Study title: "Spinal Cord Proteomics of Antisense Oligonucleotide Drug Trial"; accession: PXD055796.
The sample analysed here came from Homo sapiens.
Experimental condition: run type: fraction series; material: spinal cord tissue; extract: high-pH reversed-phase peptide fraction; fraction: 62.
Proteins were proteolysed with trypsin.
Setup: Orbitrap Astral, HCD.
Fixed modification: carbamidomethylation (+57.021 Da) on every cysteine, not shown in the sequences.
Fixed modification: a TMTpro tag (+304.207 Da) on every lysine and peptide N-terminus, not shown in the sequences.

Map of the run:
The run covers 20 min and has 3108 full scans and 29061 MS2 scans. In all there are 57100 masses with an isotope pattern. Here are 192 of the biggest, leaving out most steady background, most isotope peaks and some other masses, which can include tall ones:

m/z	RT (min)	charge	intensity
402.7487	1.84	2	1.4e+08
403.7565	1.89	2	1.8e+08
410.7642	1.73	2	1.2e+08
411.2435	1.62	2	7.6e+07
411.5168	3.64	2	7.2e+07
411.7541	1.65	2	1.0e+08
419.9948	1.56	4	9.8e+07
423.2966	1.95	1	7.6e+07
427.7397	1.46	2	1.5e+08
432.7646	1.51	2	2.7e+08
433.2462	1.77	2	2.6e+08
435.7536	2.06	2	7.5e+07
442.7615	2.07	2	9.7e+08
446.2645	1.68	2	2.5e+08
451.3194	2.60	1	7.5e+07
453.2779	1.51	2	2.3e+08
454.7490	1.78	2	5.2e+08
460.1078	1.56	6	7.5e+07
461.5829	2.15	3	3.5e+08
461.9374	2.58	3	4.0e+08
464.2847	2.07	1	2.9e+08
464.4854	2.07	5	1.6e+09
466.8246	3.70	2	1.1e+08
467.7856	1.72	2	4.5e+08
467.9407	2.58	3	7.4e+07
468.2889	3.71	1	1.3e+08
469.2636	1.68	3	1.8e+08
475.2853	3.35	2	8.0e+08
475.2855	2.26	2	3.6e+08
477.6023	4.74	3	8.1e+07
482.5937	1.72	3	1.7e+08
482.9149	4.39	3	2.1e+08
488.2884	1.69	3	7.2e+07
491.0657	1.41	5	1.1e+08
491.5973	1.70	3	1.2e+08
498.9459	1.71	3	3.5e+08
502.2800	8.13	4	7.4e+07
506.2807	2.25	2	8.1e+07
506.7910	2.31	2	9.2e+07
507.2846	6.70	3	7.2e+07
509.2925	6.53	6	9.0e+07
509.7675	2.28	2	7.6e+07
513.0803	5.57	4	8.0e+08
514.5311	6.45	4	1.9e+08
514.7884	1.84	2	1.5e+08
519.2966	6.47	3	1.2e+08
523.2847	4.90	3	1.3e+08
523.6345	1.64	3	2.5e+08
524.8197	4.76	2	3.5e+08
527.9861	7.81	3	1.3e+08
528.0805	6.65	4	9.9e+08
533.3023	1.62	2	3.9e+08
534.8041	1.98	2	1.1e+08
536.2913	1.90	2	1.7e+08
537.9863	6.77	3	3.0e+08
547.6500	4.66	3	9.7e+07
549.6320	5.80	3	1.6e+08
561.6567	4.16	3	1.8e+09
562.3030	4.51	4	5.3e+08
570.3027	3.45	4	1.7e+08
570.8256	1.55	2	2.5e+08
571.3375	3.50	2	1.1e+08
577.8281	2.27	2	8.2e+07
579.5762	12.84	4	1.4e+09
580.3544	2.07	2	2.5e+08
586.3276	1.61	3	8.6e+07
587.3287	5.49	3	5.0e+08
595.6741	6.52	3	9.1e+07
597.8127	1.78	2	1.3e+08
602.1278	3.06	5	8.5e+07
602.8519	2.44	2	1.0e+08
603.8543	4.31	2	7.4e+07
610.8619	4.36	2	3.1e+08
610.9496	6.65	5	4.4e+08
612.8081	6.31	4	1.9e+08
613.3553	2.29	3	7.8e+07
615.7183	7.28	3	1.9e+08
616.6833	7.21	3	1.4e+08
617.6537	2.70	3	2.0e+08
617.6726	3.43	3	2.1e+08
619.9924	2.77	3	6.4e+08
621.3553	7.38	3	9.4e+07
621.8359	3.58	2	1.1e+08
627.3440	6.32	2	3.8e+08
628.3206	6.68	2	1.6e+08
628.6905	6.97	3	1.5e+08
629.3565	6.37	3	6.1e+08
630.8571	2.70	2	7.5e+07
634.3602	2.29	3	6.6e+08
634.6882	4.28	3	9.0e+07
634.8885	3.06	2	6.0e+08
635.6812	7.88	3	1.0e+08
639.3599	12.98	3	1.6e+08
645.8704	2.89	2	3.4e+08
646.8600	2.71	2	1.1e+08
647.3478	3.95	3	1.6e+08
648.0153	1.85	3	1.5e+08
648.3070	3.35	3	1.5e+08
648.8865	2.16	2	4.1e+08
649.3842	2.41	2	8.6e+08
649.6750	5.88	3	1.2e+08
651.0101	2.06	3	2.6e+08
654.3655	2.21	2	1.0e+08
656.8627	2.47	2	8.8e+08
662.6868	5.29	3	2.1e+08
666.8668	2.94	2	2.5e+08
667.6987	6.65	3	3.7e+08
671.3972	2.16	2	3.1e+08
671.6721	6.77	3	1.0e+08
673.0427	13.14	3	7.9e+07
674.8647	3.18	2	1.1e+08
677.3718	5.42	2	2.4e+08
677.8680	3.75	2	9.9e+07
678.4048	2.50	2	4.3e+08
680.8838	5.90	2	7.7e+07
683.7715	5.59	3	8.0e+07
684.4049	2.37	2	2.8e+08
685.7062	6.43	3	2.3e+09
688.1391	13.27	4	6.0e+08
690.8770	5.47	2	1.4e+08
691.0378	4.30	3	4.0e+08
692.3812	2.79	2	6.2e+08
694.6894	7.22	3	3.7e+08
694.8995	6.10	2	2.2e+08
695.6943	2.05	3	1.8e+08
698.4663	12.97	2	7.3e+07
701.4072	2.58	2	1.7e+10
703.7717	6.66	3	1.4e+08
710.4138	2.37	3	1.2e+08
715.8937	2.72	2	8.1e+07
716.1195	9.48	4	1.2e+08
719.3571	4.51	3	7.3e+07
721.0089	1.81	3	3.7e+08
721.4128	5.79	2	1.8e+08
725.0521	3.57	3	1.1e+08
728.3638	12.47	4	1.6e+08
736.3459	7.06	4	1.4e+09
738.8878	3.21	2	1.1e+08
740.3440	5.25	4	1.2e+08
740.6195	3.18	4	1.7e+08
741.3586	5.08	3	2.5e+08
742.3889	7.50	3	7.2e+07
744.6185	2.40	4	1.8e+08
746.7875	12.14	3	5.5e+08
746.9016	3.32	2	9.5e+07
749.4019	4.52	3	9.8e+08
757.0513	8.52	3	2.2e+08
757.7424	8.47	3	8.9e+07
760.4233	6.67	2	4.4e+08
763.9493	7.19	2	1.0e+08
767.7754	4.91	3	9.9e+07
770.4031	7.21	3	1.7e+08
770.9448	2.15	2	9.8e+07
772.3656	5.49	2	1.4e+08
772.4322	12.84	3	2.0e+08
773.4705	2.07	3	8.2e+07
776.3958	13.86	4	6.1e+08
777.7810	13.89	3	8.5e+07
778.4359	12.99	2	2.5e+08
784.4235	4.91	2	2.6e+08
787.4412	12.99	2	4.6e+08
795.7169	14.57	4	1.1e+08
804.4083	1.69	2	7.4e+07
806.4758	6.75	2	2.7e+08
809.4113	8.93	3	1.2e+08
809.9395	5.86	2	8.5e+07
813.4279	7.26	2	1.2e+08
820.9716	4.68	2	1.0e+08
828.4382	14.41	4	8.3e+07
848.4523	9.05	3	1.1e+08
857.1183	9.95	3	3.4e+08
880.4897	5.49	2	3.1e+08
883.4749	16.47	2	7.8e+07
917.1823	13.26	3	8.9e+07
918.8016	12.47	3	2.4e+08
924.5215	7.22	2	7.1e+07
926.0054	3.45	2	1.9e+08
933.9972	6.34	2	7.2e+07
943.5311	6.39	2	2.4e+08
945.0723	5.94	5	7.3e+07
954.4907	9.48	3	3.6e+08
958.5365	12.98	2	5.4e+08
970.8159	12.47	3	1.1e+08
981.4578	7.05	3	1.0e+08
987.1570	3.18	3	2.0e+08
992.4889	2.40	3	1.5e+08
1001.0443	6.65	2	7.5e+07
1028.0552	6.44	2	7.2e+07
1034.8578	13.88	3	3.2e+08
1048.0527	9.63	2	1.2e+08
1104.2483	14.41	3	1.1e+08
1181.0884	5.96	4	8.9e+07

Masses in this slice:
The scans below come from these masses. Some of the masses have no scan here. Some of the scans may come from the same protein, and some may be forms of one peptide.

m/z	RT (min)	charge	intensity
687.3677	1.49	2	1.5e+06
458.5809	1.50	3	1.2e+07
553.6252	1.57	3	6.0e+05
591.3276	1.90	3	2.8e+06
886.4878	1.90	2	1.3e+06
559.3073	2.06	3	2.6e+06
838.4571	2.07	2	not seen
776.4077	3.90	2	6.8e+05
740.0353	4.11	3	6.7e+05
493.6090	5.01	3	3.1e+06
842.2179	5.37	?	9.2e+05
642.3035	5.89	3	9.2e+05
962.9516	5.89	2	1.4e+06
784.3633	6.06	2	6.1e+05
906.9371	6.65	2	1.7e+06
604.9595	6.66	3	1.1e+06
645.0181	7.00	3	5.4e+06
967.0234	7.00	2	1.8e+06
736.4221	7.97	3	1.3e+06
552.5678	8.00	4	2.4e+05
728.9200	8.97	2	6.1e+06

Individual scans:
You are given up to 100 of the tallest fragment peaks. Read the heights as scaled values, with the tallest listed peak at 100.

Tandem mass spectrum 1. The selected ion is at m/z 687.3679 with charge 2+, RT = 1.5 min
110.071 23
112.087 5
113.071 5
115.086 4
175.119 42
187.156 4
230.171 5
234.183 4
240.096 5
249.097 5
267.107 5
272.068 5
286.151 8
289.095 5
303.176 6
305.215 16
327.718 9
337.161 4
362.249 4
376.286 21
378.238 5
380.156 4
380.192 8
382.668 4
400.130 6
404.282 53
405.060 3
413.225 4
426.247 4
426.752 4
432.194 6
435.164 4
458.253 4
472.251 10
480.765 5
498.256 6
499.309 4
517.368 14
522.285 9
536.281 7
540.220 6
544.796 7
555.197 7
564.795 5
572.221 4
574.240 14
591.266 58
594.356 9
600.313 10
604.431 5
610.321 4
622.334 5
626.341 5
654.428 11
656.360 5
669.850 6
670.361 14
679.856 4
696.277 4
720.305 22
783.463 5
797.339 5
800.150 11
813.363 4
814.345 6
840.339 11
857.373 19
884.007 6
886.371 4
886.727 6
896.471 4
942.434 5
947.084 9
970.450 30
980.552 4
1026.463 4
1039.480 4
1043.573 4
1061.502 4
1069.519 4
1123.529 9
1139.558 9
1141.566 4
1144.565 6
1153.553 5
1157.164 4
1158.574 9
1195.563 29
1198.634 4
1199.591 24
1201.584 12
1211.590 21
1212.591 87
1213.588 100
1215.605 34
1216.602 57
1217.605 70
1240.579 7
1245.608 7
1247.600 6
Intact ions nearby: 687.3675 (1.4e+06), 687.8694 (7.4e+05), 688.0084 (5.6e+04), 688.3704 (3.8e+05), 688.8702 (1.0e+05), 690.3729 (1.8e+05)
Ion assignments: 175.119 = y1, 303.176 = y2, 591.266 = y4, 720.305 = y5, 857.373 = y6, 970.450 = y7, 404.282 = b1, 517.368 = b2, 654.428 = b3, 783.463 = b4, 472.251 = b5^2, 536.281 = b6^2, 600.313 = b7^2, 286.151 = y2-17, 413.225 = y3-18, 574.240 = y4-17, 840.339 = y6-17, 376.286 = a1, 380.192 = int(IHE), 540.220 = int(IHEC), 555.197 = int(HECQ), 110.071 = imm(H), 112.087 = imm(R-17), 305.215 = intact tag
Top hit: VIHECQQR (99%)
Source protein: Cullin-2 (CUL2, Q13617)

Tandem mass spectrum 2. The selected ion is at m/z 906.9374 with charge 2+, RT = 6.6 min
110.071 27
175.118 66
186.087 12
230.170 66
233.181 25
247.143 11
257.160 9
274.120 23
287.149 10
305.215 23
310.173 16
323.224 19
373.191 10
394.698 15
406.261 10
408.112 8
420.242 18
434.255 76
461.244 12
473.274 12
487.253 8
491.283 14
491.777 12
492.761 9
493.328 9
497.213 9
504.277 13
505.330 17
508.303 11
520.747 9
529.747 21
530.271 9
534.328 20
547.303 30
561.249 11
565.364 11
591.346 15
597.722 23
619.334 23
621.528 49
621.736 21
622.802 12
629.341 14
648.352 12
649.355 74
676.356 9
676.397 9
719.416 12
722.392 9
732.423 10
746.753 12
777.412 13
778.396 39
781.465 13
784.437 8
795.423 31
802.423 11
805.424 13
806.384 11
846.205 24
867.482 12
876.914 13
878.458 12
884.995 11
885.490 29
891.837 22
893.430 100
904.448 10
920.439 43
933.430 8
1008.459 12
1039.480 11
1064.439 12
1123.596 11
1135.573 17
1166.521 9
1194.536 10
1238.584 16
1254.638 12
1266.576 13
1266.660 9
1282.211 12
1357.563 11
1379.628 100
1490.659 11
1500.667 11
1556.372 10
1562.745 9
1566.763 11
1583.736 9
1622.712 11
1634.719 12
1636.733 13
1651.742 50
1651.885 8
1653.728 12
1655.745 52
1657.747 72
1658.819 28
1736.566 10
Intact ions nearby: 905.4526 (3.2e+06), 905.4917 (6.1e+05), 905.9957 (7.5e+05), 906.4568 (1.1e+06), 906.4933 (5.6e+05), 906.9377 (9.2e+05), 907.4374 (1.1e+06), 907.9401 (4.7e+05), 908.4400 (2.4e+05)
Ion assignments: 175.118 = y1, 547.303 = y4, 893.430 = y7, 1008.459 = y8, 1194.536 = y9, 1379.628 = y11, 434.255 = b1, 491.283 = b2, 619.334 = b3, 805.424 = b4, 920.439 = b5, 1266.576 = b8, 257.160 = y2-17, 530.271 = y4-17, 629.341 = y5-17, 473.274 = b2-18, 406.261 = a1, 591.346 = a3, 1238.584 = a8, 373.191 = int(VCL), 305.215 = intact tag
Top hit: EGQWDCSVCLVR (99%)
Source protein: E3 SUMO-protein ligase RanBP2 (RANBP2, P49792)

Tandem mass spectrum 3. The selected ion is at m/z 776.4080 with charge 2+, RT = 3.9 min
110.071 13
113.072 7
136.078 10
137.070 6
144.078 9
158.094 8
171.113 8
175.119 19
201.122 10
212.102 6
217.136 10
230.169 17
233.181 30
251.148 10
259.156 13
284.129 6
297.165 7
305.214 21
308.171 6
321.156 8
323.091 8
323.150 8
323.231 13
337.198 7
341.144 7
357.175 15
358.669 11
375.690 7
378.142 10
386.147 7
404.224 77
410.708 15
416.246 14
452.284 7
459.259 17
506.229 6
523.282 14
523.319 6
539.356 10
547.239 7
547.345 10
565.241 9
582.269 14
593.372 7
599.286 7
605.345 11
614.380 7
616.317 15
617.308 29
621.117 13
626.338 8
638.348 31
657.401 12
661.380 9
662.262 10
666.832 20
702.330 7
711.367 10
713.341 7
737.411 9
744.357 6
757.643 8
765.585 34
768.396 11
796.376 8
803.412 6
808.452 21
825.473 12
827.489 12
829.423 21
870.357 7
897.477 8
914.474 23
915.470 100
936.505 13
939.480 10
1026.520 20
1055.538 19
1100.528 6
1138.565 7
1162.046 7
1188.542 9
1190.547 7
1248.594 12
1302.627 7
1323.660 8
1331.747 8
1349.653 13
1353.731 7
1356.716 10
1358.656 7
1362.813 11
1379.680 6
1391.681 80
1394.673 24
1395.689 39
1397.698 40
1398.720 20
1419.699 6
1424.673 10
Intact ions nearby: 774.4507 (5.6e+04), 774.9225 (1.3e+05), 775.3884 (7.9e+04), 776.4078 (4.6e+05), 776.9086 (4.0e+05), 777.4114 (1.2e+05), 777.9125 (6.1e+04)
Ion assignments: 175.119 = y1, 404.224 = y3, 616.317 = y5, 744.357 = y6, 914.474 = y8, 1100.528 = y10, 452.284 = b1, 523.319 = b2, 638.348 = b3, 737.411 = b4, 808.452 = b5, 936.505 = b6, 158.094 = y1-17, 599.286 = y5-17, 305.214 = intact tag
Top hit: FADVAQPDQTR (99%)
Source protein: rRNA 2'-O-methyltransferase fibrillarin (FBL, P22087)

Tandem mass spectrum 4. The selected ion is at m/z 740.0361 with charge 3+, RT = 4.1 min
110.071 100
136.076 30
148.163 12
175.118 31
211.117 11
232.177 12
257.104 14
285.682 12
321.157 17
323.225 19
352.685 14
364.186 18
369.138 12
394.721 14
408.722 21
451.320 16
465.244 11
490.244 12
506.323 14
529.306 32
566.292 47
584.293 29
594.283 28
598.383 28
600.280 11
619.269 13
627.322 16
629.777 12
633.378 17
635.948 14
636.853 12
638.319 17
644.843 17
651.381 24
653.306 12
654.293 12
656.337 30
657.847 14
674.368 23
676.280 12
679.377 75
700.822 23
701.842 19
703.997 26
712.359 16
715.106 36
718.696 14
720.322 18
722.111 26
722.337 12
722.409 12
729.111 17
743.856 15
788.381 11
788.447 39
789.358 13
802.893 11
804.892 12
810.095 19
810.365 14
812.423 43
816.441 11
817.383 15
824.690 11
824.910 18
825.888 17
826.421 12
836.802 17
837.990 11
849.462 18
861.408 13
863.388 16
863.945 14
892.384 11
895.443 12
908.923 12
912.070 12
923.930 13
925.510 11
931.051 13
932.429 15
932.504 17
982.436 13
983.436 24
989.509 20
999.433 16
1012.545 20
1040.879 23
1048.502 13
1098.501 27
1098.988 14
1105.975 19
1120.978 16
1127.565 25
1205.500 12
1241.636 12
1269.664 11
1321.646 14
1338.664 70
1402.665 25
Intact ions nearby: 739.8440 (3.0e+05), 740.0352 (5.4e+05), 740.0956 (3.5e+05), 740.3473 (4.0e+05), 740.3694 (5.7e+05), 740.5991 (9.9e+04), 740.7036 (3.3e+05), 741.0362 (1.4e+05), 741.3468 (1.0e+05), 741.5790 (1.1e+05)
Ion assignments: 175.118 = y1, 529.306 = y5, 989.509 = y9, 653.306 = y12^2, 1402.665 = y13, 701.842 = y13^2, 465.244 = b1, 566.292 = b2, 679.377 = b3, 816.441 = b4, 408.722 = b4^2, 812.423 = y8-64, 925.510 = y9-64, 1012.545 = y10-64, 1127.565 = y11-64, 1338.664 = y13-64, 651.381 = a3, 110.071 = imm(H)
Top hit: CTLHPNDSLAM(+15.99)EGPLSR (99%)
Source protein: Lethal(2) giant larvae protein homolog 1 (LLGL1, Q15334)

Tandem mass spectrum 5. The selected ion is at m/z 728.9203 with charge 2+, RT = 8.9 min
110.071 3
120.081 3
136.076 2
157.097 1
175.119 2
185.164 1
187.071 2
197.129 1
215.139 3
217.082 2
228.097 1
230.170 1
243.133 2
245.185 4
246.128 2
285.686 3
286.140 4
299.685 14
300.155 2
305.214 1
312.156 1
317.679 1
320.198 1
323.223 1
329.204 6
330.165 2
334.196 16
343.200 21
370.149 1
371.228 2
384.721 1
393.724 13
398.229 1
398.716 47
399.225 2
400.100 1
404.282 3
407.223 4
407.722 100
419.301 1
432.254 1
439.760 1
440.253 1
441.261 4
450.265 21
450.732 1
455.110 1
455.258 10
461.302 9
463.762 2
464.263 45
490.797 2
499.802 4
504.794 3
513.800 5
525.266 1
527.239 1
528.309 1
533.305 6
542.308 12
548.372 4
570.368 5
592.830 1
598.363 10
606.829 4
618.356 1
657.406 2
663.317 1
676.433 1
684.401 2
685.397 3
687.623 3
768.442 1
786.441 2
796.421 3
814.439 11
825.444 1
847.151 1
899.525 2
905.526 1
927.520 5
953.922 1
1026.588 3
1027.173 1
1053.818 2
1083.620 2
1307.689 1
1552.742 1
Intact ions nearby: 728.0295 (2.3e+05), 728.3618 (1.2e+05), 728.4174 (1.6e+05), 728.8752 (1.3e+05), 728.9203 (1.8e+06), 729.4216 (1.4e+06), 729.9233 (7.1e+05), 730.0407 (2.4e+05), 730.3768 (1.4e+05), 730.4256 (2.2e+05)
Ion assignments: 245.185 = y2, 404.282 = b1, 461.302 = b2, 598.363 = b3, 685.397 = b4, 814.439 = b5, 407.722 = b5^2, 927.520 = b6, 464.263 = b6^2, 1026.588 = b7, 513.800 = b7^2, 1083.620 = b8, 542.308 = b8^2, 606.829 = b9^2, 796.421 = b5-18, 398.716 = b5-18^2, 455.258 = b6-18^2, 504.794 = b7-18^2, 533.305 = b8-18^2, 570.368 = a3, 786.441 = a5, 899.525 = a6, 157.097 = int(VG), 187.071 = int(GE), 215.139 = int(EL-28), 217.082 = int(SE), 243.133 = int(EL), 286.140 = int(VGE), 300.155 = int(GEI), 312.156 = int(SEL-18), 330.165 = int(SEL), 399.225 = int(ELVG), 110.071 = imm(H), 305.214 = intact tag
Top hit: VGHSELVGEII (99%)
Source protein: V-type proton ATPase catalytic subunit A (ATP6V1A, P38606)

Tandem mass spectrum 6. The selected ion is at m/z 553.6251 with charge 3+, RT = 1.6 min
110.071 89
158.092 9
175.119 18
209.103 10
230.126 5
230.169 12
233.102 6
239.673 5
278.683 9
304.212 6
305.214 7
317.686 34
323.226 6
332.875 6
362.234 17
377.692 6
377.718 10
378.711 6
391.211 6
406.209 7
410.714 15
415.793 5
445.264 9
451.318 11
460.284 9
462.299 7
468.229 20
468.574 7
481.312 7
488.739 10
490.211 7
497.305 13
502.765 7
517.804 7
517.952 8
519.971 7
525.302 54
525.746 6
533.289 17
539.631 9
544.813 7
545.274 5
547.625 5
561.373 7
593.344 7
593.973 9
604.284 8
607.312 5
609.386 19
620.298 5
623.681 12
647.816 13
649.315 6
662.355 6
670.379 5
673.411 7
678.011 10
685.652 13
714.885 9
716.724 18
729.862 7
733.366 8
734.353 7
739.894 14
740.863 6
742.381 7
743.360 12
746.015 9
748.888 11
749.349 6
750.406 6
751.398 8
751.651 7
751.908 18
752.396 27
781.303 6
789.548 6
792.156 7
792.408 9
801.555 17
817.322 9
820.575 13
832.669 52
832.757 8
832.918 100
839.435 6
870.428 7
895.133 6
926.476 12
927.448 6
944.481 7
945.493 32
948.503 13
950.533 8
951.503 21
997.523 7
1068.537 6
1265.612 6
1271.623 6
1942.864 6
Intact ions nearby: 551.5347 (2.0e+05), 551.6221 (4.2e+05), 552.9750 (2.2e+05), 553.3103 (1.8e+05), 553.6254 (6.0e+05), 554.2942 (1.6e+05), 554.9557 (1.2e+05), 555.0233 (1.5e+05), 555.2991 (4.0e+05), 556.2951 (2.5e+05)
Ion assignments: 451.318 = y1, 609.386 = y3, 839.435 = y5, 926.476 = y6, 997.523 = y7, 649.315 = y9^2, 362.234 = b1, 525.302 = b2, 662.355 = b3, 410.714 = b5^2, 468.229 = b6^2, 525.746 = b7^2, 497.305 = a2, 547.625 = precursor-18^3, 110.071 = imm(H), 305.214 = intact tag
Top hit: GYHASDDGTK (99%)
Source protein: Fibulin-2 (FBLN2, P98095)

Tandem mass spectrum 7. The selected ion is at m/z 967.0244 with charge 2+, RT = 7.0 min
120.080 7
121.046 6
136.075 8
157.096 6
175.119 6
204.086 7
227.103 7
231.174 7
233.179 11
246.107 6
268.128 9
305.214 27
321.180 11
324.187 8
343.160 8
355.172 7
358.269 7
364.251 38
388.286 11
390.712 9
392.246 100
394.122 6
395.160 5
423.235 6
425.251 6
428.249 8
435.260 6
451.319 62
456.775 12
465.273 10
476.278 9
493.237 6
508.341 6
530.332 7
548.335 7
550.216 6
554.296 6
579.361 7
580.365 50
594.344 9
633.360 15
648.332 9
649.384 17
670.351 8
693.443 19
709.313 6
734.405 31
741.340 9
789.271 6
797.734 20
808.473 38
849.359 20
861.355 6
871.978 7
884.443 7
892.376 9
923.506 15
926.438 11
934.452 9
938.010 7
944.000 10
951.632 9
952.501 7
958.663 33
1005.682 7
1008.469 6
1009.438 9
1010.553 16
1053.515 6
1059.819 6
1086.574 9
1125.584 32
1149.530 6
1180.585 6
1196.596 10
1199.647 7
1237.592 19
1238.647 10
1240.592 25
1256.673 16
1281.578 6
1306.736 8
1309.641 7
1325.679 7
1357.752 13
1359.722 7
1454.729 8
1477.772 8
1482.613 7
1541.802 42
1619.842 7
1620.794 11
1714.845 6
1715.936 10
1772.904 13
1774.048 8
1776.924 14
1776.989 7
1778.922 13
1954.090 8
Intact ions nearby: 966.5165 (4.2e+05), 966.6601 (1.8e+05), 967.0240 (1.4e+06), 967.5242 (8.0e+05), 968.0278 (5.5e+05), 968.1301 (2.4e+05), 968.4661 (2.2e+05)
Ion assignments: 451.319 = y1, 580.365 = y2, 693.443 = y3, 808.473 = y4, 923.506 = y5, 1086.574 = y6, 1199.647 = y7, 1256.673 = y8, 1541.802 = y11, 392.246 = b1, 734.405 = b5, 1010.553 = b7, 1125.584 = b8, 1240.592 = b9, 1238.647 = y8-18, 670.351 = y9-18^2, 364.251 = a1, 548.335 = a3, 246.107 = int(STG), 343.160 = int(PSTG), 394.122 = int(YDN(+0.98)), 136.075 = imm(Y), 305.214 = intact tag
Top hit: SPSTGLYDN(+0.98)LEK (99%)
Source protein: NAD-dependent protein deacetylase sirtuin-2 (SIRT2, Q8IXJ6)

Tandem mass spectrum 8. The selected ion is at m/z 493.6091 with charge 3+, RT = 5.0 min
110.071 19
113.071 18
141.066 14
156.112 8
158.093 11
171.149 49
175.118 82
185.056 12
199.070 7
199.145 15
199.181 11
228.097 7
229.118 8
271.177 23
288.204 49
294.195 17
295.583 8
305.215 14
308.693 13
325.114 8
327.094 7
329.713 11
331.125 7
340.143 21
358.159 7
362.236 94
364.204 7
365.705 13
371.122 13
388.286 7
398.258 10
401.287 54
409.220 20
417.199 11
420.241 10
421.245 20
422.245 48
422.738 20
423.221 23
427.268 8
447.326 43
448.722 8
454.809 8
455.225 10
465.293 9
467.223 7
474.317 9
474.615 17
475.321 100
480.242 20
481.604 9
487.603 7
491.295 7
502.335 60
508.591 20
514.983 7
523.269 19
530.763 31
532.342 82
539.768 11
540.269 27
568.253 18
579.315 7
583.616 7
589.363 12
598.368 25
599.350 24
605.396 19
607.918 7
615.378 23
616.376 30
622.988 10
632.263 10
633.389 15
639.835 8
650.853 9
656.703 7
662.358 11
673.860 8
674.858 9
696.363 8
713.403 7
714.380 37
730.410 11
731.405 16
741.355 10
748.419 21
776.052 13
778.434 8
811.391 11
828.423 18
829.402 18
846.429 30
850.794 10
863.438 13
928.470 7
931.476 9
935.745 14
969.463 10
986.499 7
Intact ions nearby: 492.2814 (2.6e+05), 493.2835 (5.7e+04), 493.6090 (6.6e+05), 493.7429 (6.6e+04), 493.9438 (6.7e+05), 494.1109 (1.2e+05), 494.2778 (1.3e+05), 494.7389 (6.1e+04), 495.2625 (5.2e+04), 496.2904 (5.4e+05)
Ion assignments: 175.118 = y1, 288.204 = y2, 401.287 = y3, 502.335 = y4, 616.376 = y5, 308.693 = y5^2, 731.405 = y6, 846.429 = y7, 362.236 = b1, 475.321 = b2, 532.342 = b3, 633.389 = b4, 748.419 = b5, 863.438 = b6, 158.093 = y1-17, 271.177 = y2-17, 598.368 = y5-18, 599.350 = y5-17, 714.380 = y6-17, 828.423 = y7-18, 829.402 = y7-17, 986.499 = y9-18, 615.378 = b4-18, 730.410 = b5-18, 447.326 = a2, 605.396 = a4, 487.603 = precursor-18^3, 331.125 = int(DNT), 305.215 = intact tag
Top hit: GLGTDDNTLIR (99%)
Source protein: Annexin A4 (ANXA4, P09525)

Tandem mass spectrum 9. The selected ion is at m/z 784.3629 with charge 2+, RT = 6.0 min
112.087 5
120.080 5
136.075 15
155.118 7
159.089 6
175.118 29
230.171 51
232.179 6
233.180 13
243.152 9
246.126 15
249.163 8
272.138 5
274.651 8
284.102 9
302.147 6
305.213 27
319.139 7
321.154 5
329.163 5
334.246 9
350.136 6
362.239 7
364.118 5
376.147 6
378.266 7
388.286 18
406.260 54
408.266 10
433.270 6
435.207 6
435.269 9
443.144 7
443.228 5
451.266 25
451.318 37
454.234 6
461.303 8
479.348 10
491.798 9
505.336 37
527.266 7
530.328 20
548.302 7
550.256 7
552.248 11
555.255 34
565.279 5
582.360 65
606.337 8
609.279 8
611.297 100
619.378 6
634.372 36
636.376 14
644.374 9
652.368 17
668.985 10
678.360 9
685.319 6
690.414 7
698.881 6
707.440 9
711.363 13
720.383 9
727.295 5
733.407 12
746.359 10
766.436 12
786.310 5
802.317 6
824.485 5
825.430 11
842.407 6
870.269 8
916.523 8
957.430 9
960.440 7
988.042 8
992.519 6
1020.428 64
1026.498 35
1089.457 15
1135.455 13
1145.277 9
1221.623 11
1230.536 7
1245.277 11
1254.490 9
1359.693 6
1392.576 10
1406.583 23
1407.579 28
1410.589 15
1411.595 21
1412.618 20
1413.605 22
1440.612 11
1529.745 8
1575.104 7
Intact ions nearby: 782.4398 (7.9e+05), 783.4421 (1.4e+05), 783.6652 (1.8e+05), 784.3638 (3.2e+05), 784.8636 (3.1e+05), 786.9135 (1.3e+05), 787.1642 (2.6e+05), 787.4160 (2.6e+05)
Ion assignments: 175.118 = y1, 451.266 = y3, 611.297 = y4, 1020.428 = y7, 1135.455 = y8, 362.239 = b1, 433.270 = b2, 548.302 = b3, 711.363 = b4, 842.407 = b5, 957.430 = b6, 1230.536 = b8, 321.154 = y2-17, 334.246 = a1, 350.136 = int(ADY), 112.087 = imm(R-17), 136.075 = imm(Y), 305.213 = intact tag
Top hit: GADYMDCLYR (99%)
Source protein: Cullin-2 (CUL2, Q13617)

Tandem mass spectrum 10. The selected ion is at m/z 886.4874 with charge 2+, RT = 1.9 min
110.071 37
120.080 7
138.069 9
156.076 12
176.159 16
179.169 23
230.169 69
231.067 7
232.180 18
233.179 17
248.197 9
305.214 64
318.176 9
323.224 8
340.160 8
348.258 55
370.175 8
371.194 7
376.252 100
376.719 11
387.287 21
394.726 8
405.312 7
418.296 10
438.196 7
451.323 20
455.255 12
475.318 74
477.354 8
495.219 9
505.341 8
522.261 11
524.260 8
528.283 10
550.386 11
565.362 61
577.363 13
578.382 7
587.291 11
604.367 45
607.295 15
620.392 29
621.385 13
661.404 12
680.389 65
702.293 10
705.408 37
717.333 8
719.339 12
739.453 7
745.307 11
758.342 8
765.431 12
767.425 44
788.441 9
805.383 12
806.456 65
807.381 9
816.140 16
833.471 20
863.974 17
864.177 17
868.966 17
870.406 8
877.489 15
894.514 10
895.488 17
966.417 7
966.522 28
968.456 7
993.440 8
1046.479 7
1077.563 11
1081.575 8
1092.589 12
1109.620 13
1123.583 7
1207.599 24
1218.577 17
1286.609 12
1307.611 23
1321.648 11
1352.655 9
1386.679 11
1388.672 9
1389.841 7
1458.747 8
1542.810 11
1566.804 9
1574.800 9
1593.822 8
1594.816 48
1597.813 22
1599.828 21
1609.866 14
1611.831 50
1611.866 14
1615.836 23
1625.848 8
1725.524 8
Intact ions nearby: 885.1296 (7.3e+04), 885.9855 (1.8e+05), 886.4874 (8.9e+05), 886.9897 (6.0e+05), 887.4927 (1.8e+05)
Ion assignments: 451.323 = y1, 565.362 = y2, 680.389 = y3, 767.425 = y4, 895.488 = y5, 966.522 = y6, 376.252 = b1, 475.318 = b2, 604.367 = b3, 705.408 = b4, 806.456 = b5, 877.489 = b6, 1092.589 = b8, 1207.599 = b9, 1321.648 = b10, 788.441 = b5-18, 348.258 = a1, 305.214 = intact tag
Top hit: AVETTAQSDNK (99%)
Source protein: V-type proton ATPase catalytic subunit A (ATP6V1A, P38606)

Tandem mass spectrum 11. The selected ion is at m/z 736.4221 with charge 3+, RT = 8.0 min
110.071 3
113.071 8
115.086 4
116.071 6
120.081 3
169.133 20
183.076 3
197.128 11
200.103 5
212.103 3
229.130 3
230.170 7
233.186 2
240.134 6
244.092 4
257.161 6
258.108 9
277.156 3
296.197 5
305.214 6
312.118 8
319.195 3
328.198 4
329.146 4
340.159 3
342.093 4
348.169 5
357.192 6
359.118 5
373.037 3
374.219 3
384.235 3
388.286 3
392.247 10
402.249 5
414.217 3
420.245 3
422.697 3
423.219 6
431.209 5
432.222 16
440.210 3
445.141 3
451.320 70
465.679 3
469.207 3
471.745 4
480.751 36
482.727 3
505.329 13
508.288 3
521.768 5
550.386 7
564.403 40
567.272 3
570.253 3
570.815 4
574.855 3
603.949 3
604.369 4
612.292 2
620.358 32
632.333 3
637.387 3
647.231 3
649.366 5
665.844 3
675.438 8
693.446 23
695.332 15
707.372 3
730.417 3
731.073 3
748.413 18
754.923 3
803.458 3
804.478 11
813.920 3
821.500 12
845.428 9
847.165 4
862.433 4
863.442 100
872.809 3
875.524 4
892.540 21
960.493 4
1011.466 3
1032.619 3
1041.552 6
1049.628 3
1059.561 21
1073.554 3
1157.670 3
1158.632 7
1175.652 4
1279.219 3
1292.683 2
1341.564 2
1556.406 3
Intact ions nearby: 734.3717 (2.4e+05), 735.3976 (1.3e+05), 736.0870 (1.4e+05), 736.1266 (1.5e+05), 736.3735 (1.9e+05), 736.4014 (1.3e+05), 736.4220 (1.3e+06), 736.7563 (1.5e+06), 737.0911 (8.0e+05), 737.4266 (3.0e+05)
Ion assignments: 451.320 = y1, 564.403 = y2, 693.446 = y3, 821.500 = y4, 892.540 = y5, 1049.628 = y6, 574.855 = y7^2, 730.417 = y10^2, 392.247 = b1, 505.329 = b2, 620.358 = b3, 748.413 = b4, 863.442 = b5, 960.493 = b6, 1059.561 = b7, 1158.632 = b8, 675.438 = y3-18, 804.478 = y4-17, 402.249 = y4-18^2, 875.524 = y5-17, 845.428 = b5-18, 1041.552 = b7-18, 813.920 = b12-17^2, 169.133 = int(PV-28), 197.128 = int(PV), 200.103 = int(AQ), 229.130 = int(R(+0.98)A), 244.092 = int(DQ), 257.161 = int(VR(+0.98)), 258.108 = int(QE), 296.197 = int(PVV), 328.198 = int(VR(+0.98)A), 329.146 = int(AQE), 359.118 = int(DQD), 440.210 = int(QDPV), 305.214 = intact tag
Top hit: SLDQDPVVR(+0.98)AQEIK (90%)
Source protein: Heat shock protein 105 kDa (HSPH1, Q92598)

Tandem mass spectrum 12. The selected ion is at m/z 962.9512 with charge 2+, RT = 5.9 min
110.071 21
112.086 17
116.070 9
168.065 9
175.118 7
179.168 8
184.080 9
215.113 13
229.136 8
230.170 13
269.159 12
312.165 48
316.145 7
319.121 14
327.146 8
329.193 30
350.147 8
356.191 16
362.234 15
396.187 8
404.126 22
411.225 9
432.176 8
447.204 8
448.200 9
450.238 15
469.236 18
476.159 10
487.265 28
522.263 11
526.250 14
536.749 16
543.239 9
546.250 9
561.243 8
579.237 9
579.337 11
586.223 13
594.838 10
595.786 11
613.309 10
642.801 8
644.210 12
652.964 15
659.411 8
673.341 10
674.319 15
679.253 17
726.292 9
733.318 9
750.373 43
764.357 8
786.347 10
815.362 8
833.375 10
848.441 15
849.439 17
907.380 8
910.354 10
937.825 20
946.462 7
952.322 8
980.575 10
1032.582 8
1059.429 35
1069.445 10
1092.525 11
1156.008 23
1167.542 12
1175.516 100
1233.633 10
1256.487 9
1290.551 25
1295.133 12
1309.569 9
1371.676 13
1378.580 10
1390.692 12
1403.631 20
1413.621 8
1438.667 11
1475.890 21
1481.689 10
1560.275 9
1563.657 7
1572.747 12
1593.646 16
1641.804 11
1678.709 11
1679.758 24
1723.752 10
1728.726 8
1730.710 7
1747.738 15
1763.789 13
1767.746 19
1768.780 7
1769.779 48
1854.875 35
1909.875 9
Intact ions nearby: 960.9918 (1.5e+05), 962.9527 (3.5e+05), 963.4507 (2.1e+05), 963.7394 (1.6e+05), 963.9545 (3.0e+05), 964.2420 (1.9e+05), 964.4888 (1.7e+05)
Ion assignments: 175.118 = y1, 329.193 = y3, 487.265 = y5, 673.341 = y6, 833.375 = y7, 1175.516 = y10, 1290.551 = y11, 1403.631 = y12, 1563.657 = y13, 362.234 = b1, 522.263 = b2, 750.373 = b4, 849.439 = b5, 1092.525 = b7, 215.113 = y2-17, 312.165 = y3-17, 815.362 = y7-18, 1059.429 = y9-17, 946.462 = b6-17, 476.159 = int(ECW), 112.086 = imm(R-17)
Top hit: GCIDVNECWASPGR (99%)
Source protein: Fibulin-2 (FBLN2, P98095)

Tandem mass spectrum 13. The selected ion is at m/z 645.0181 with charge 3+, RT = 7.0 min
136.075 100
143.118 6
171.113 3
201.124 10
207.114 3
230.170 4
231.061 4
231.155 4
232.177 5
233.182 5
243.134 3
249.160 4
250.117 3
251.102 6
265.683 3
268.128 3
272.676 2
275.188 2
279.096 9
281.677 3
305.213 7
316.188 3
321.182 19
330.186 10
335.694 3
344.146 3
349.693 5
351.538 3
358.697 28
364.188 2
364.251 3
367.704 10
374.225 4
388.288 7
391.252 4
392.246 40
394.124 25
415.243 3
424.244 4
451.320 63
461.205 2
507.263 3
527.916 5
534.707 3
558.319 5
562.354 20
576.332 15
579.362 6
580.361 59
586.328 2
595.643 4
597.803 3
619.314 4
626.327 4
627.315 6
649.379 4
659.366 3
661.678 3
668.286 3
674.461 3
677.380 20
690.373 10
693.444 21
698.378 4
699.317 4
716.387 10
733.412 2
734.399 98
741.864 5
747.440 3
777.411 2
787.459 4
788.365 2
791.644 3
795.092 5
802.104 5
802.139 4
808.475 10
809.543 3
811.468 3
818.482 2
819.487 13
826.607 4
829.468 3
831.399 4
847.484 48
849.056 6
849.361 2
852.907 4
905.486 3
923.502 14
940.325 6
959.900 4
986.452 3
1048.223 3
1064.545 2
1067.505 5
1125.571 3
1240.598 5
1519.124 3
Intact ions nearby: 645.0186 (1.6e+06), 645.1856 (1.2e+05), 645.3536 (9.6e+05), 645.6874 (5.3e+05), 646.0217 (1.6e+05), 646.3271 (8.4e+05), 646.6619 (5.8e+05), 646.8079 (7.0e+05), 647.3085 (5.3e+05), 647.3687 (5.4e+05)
The same neutral mass as scan 7, in a different charge state and at about the same time. The peaks in common include scan 7's b5, b8, b9, y1, y2, y3, y4 and y5.
Ion assignments: 451.320 = y1, 580.361 = y2, 693.444 = y3, 808.475 = y4, 923.502 = y5, 392.246 = b1, 576.332 = b3, 677.380 = b4, 734.399 = b5, 847.484 = b6, 1125.571 = b8, 1240.598 = b9, 562.354 = y2-18, 281.677 = y2-18^2, 905.486 = y5-18, 558.319 = b3-18, 659.366 = b4-18, 716.387 = b5-18, 829.468 = b6-18, 364.251 = a1, 649.379 = a4, 819.487 = a6, 143.118 = int(GL-28), 171.113 = int(GL), 231.061 = int(DN(+0.98)), 243.134 = int(LE), 251.102 = int(YD-28), 279.096 = int(YD), 344.146 = int(DN(+0.98)L), 394.124 = int(YDN(+0.98)), 136.075 = imm(Y), 305.213 = intact tag
Top hit: SPSTGLYDN(+0.98)LEK (99%)
Source protein: NAD-dependent protein deacetylase sirtuin-2 (SIRT2, Q8IXJ6)

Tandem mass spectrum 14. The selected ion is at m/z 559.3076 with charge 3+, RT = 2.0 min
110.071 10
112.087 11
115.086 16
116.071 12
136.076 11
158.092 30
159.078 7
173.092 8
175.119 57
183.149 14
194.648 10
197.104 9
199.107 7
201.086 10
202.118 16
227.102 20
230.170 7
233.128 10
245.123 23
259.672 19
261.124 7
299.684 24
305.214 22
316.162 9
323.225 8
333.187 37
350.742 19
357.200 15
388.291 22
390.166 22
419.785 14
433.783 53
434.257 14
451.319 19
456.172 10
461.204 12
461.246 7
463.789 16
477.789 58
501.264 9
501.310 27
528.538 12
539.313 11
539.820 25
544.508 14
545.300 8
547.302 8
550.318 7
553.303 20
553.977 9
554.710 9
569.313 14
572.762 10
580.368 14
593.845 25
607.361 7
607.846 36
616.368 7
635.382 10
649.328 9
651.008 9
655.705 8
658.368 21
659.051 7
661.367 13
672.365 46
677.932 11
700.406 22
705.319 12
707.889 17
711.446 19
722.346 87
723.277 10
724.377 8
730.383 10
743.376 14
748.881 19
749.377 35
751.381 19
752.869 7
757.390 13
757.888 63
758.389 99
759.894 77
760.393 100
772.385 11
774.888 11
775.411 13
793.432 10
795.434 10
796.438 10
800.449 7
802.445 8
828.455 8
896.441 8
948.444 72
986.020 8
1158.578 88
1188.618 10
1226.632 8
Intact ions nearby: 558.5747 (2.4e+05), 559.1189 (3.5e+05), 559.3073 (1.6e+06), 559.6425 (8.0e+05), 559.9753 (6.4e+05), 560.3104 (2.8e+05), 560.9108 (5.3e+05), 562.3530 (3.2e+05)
Ion assignments: 175.119 = y1, 333.187 = y3, 722.346 = y6, 948.444 = y8, 1158.578 = y10, 259.672 = b2^2, 477.789 = b6^2, 607.846 = b8^2, 672.365 = b9^2, 707.889 = b10^2, 158.092 = y1-17, 245.123 = y2-17, 316.162 = y3-17, 705.319 = y6-17, 649.328 = y11-17^2, 501.310 = b2-17, 299.684 = b3-17^2, 711.446 = b4-17, 553.303 = precursor-18^3, 390.166 = int(EPY), 461.204 = int(PYEA), 112.087 = imm(R-17), 136.076 = imm(Y), 305.214 = intact tag
Top hit: GRPLPEPYEASR (99%)
Source protein: Lethal(2) giant larvae protein homolog 1 (LLGL1, Q15334)

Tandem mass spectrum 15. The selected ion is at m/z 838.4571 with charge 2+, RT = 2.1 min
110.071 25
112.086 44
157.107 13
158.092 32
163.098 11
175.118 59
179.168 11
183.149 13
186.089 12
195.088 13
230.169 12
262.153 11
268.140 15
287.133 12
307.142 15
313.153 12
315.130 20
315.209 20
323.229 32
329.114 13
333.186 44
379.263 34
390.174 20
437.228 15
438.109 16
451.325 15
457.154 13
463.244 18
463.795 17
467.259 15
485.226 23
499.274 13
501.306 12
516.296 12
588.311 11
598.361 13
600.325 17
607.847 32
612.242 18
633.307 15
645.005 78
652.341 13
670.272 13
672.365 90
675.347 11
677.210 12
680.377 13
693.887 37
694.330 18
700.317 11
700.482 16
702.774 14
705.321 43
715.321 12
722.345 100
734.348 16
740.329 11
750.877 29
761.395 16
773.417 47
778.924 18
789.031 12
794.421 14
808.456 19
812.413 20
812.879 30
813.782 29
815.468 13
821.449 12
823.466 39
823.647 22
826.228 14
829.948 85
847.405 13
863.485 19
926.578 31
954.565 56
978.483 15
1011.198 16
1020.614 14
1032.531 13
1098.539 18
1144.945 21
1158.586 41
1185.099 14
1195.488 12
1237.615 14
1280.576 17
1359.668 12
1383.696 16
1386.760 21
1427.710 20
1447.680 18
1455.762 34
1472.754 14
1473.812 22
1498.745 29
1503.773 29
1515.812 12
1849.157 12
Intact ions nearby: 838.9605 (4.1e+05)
Same neutral mass as scan 14, in a different charge state and at about the same time. Recurring here: that scan's b8^2, b9^2, y1, y3 and y6.
Ion assignments: 175.118 = y1, 262.153 = y2, 333.186 = y3, 722.345 = y6, 954.565 = b6, 607.847 = b8^2, 672.365 = b9^2, 157.107 = y1-18, 158.092 = y1-17, 705.321 = y6-17, 501.306 = b2-17, 598.361 = b3-17, 926.578 = a6, 829.948 = precursor-17^2, 112.086 = imm(R-17)
Top hit: GRPLPEPYEASR (99%)
Source protein: Lethal(2) giant larvae protein homolog 1 (LLGL1, Q15334)

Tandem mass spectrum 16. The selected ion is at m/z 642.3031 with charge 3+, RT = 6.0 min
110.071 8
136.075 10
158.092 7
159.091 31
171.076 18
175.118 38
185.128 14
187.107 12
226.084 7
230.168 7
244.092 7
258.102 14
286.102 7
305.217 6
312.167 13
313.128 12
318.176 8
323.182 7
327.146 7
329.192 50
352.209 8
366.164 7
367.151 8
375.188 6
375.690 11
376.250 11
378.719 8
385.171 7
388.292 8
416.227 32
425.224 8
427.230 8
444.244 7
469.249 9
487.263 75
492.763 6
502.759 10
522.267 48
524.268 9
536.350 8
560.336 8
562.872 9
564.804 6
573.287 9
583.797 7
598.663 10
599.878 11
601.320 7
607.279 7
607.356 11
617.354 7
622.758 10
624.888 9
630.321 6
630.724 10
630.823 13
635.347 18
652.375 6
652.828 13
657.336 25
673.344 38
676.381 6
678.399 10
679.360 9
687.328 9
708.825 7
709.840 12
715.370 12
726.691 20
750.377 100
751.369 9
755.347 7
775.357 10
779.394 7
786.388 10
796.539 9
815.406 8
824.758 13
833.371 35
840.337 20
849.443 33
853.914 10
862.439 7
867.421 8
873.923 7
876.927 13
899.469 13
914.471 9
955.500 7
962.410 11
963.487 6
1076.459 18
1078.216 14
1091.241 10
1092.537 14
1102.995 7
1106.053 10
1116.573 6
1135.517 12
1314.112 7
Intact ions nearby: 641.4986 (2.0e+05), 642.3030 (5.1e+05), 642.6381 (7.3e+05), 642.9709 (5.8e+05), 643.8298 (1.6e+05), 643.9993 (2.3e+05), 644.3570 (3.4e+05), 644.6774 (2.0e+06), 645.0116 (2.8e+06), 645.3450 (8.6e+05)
The same neutral mass as scan 12, in a different charge state and at about the same time. Recurring here: scan 12's b4, b5, b7, y1, y3, y5, y6 and y7.
Ion assignments: 175.118 = y1, 329.192 = y3, 416.227 = y4, 487.263 = y5, 673.344 = y6, 833.371 = y7, 962.410 = y8, 1076.459 = y9, 522.267 = b2, 635.347 = b3, 750.377 = b4, 849.443 = b5, 963.487 = b6, 1092.537 = b7, 158.092 = y1-17, 312.167 = y3-17, 469.249 = y5-18, 607.356 = a3, 226.084 = int(NE-18), 244.092 = int(NE), 159.091 = imm(W), 305.217 = intact tag
Top hit: GCIDVNECWASPGR (99%)
Source protein: Fibulin-2 (FBLN2, P98095)

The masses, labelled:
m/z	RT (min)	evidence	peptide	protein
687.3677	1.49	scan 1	VIHECQQR	CUL2
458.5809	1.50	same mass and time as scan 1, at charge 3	VIHECQQR	CUL2
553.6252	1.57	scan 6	GYHASDDGTK	FBLN2
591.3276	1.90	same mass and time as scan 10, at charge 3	AVETTAQSDNK	ATP6V1A
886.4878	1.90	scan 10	AVETTAQSDNK	ATP6V1A
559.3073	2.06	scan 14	GRPLPEPYEASR	LLGL1
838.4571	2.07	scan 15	GRPLPEPYEASR	LLGL1
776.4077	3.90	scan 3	FADVAQPDQTR	FBL
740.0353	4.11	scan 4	CTLHPNDSLAM(+15.99)EGPLSR	LLGL1
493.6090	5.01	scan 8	GLGTDDNTLIR	ANXA4
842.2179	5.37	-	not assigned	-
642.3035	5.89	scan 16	GCIDVNECWASPGR	FBLN2
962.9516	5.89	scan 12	GCIDVNECWASPGR	FBLN2
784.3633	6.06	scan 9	GADYMDCLYR	CUL2
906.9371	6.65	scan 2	EGQWDCSVCLVR	RANBP2
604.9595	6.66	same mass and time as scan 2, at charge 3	EGQWDCSVCLVR	RANBP2
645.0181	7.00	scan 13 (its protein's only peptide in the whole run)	SPSTGLYDN(+0.98)LEK	SIRT2 (rests on one peptide)
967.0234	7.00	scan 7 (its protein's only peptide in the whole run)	SPSTGLYDN(+0.98)LEK	SIRT2 (rests on one peptide)
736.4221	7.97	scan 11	SLDQDPVVR(+0.98)AQEIK	HSPH1
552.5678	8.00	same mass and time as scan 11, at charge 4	SLDQDPVVR(+0.98)AQEIK	HSPH1
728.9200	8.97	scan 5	VGHSELVGEII	ATP6V1A

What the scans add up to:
- Scans 1 and 9: 2 peptides of Cullin-2 (CUL2, Q13617). These scans cover residues 97-106 and 262-269 of its 745 residues.
- Scans 4, 14 and 15: 2 peptides of Lethal(2) giant larvae protein homolog 1 (LLGL1, Q15334). These scans cover residues 636-652 and 800-811 of its 1064 residues.
- Scans 5 and 10: 2 peptides of V-type proton ATPase catalytic subunit A (ATP6V1A, P38606). These scans cover residues 45-55 and 554-564 of its 617 residues.
- Scans 6, 12 and 16: 2 peptides of Fibulin-2 (FBLN2, P98095). These scans cover residues 846-855 and 898-911 of its 1184 residues.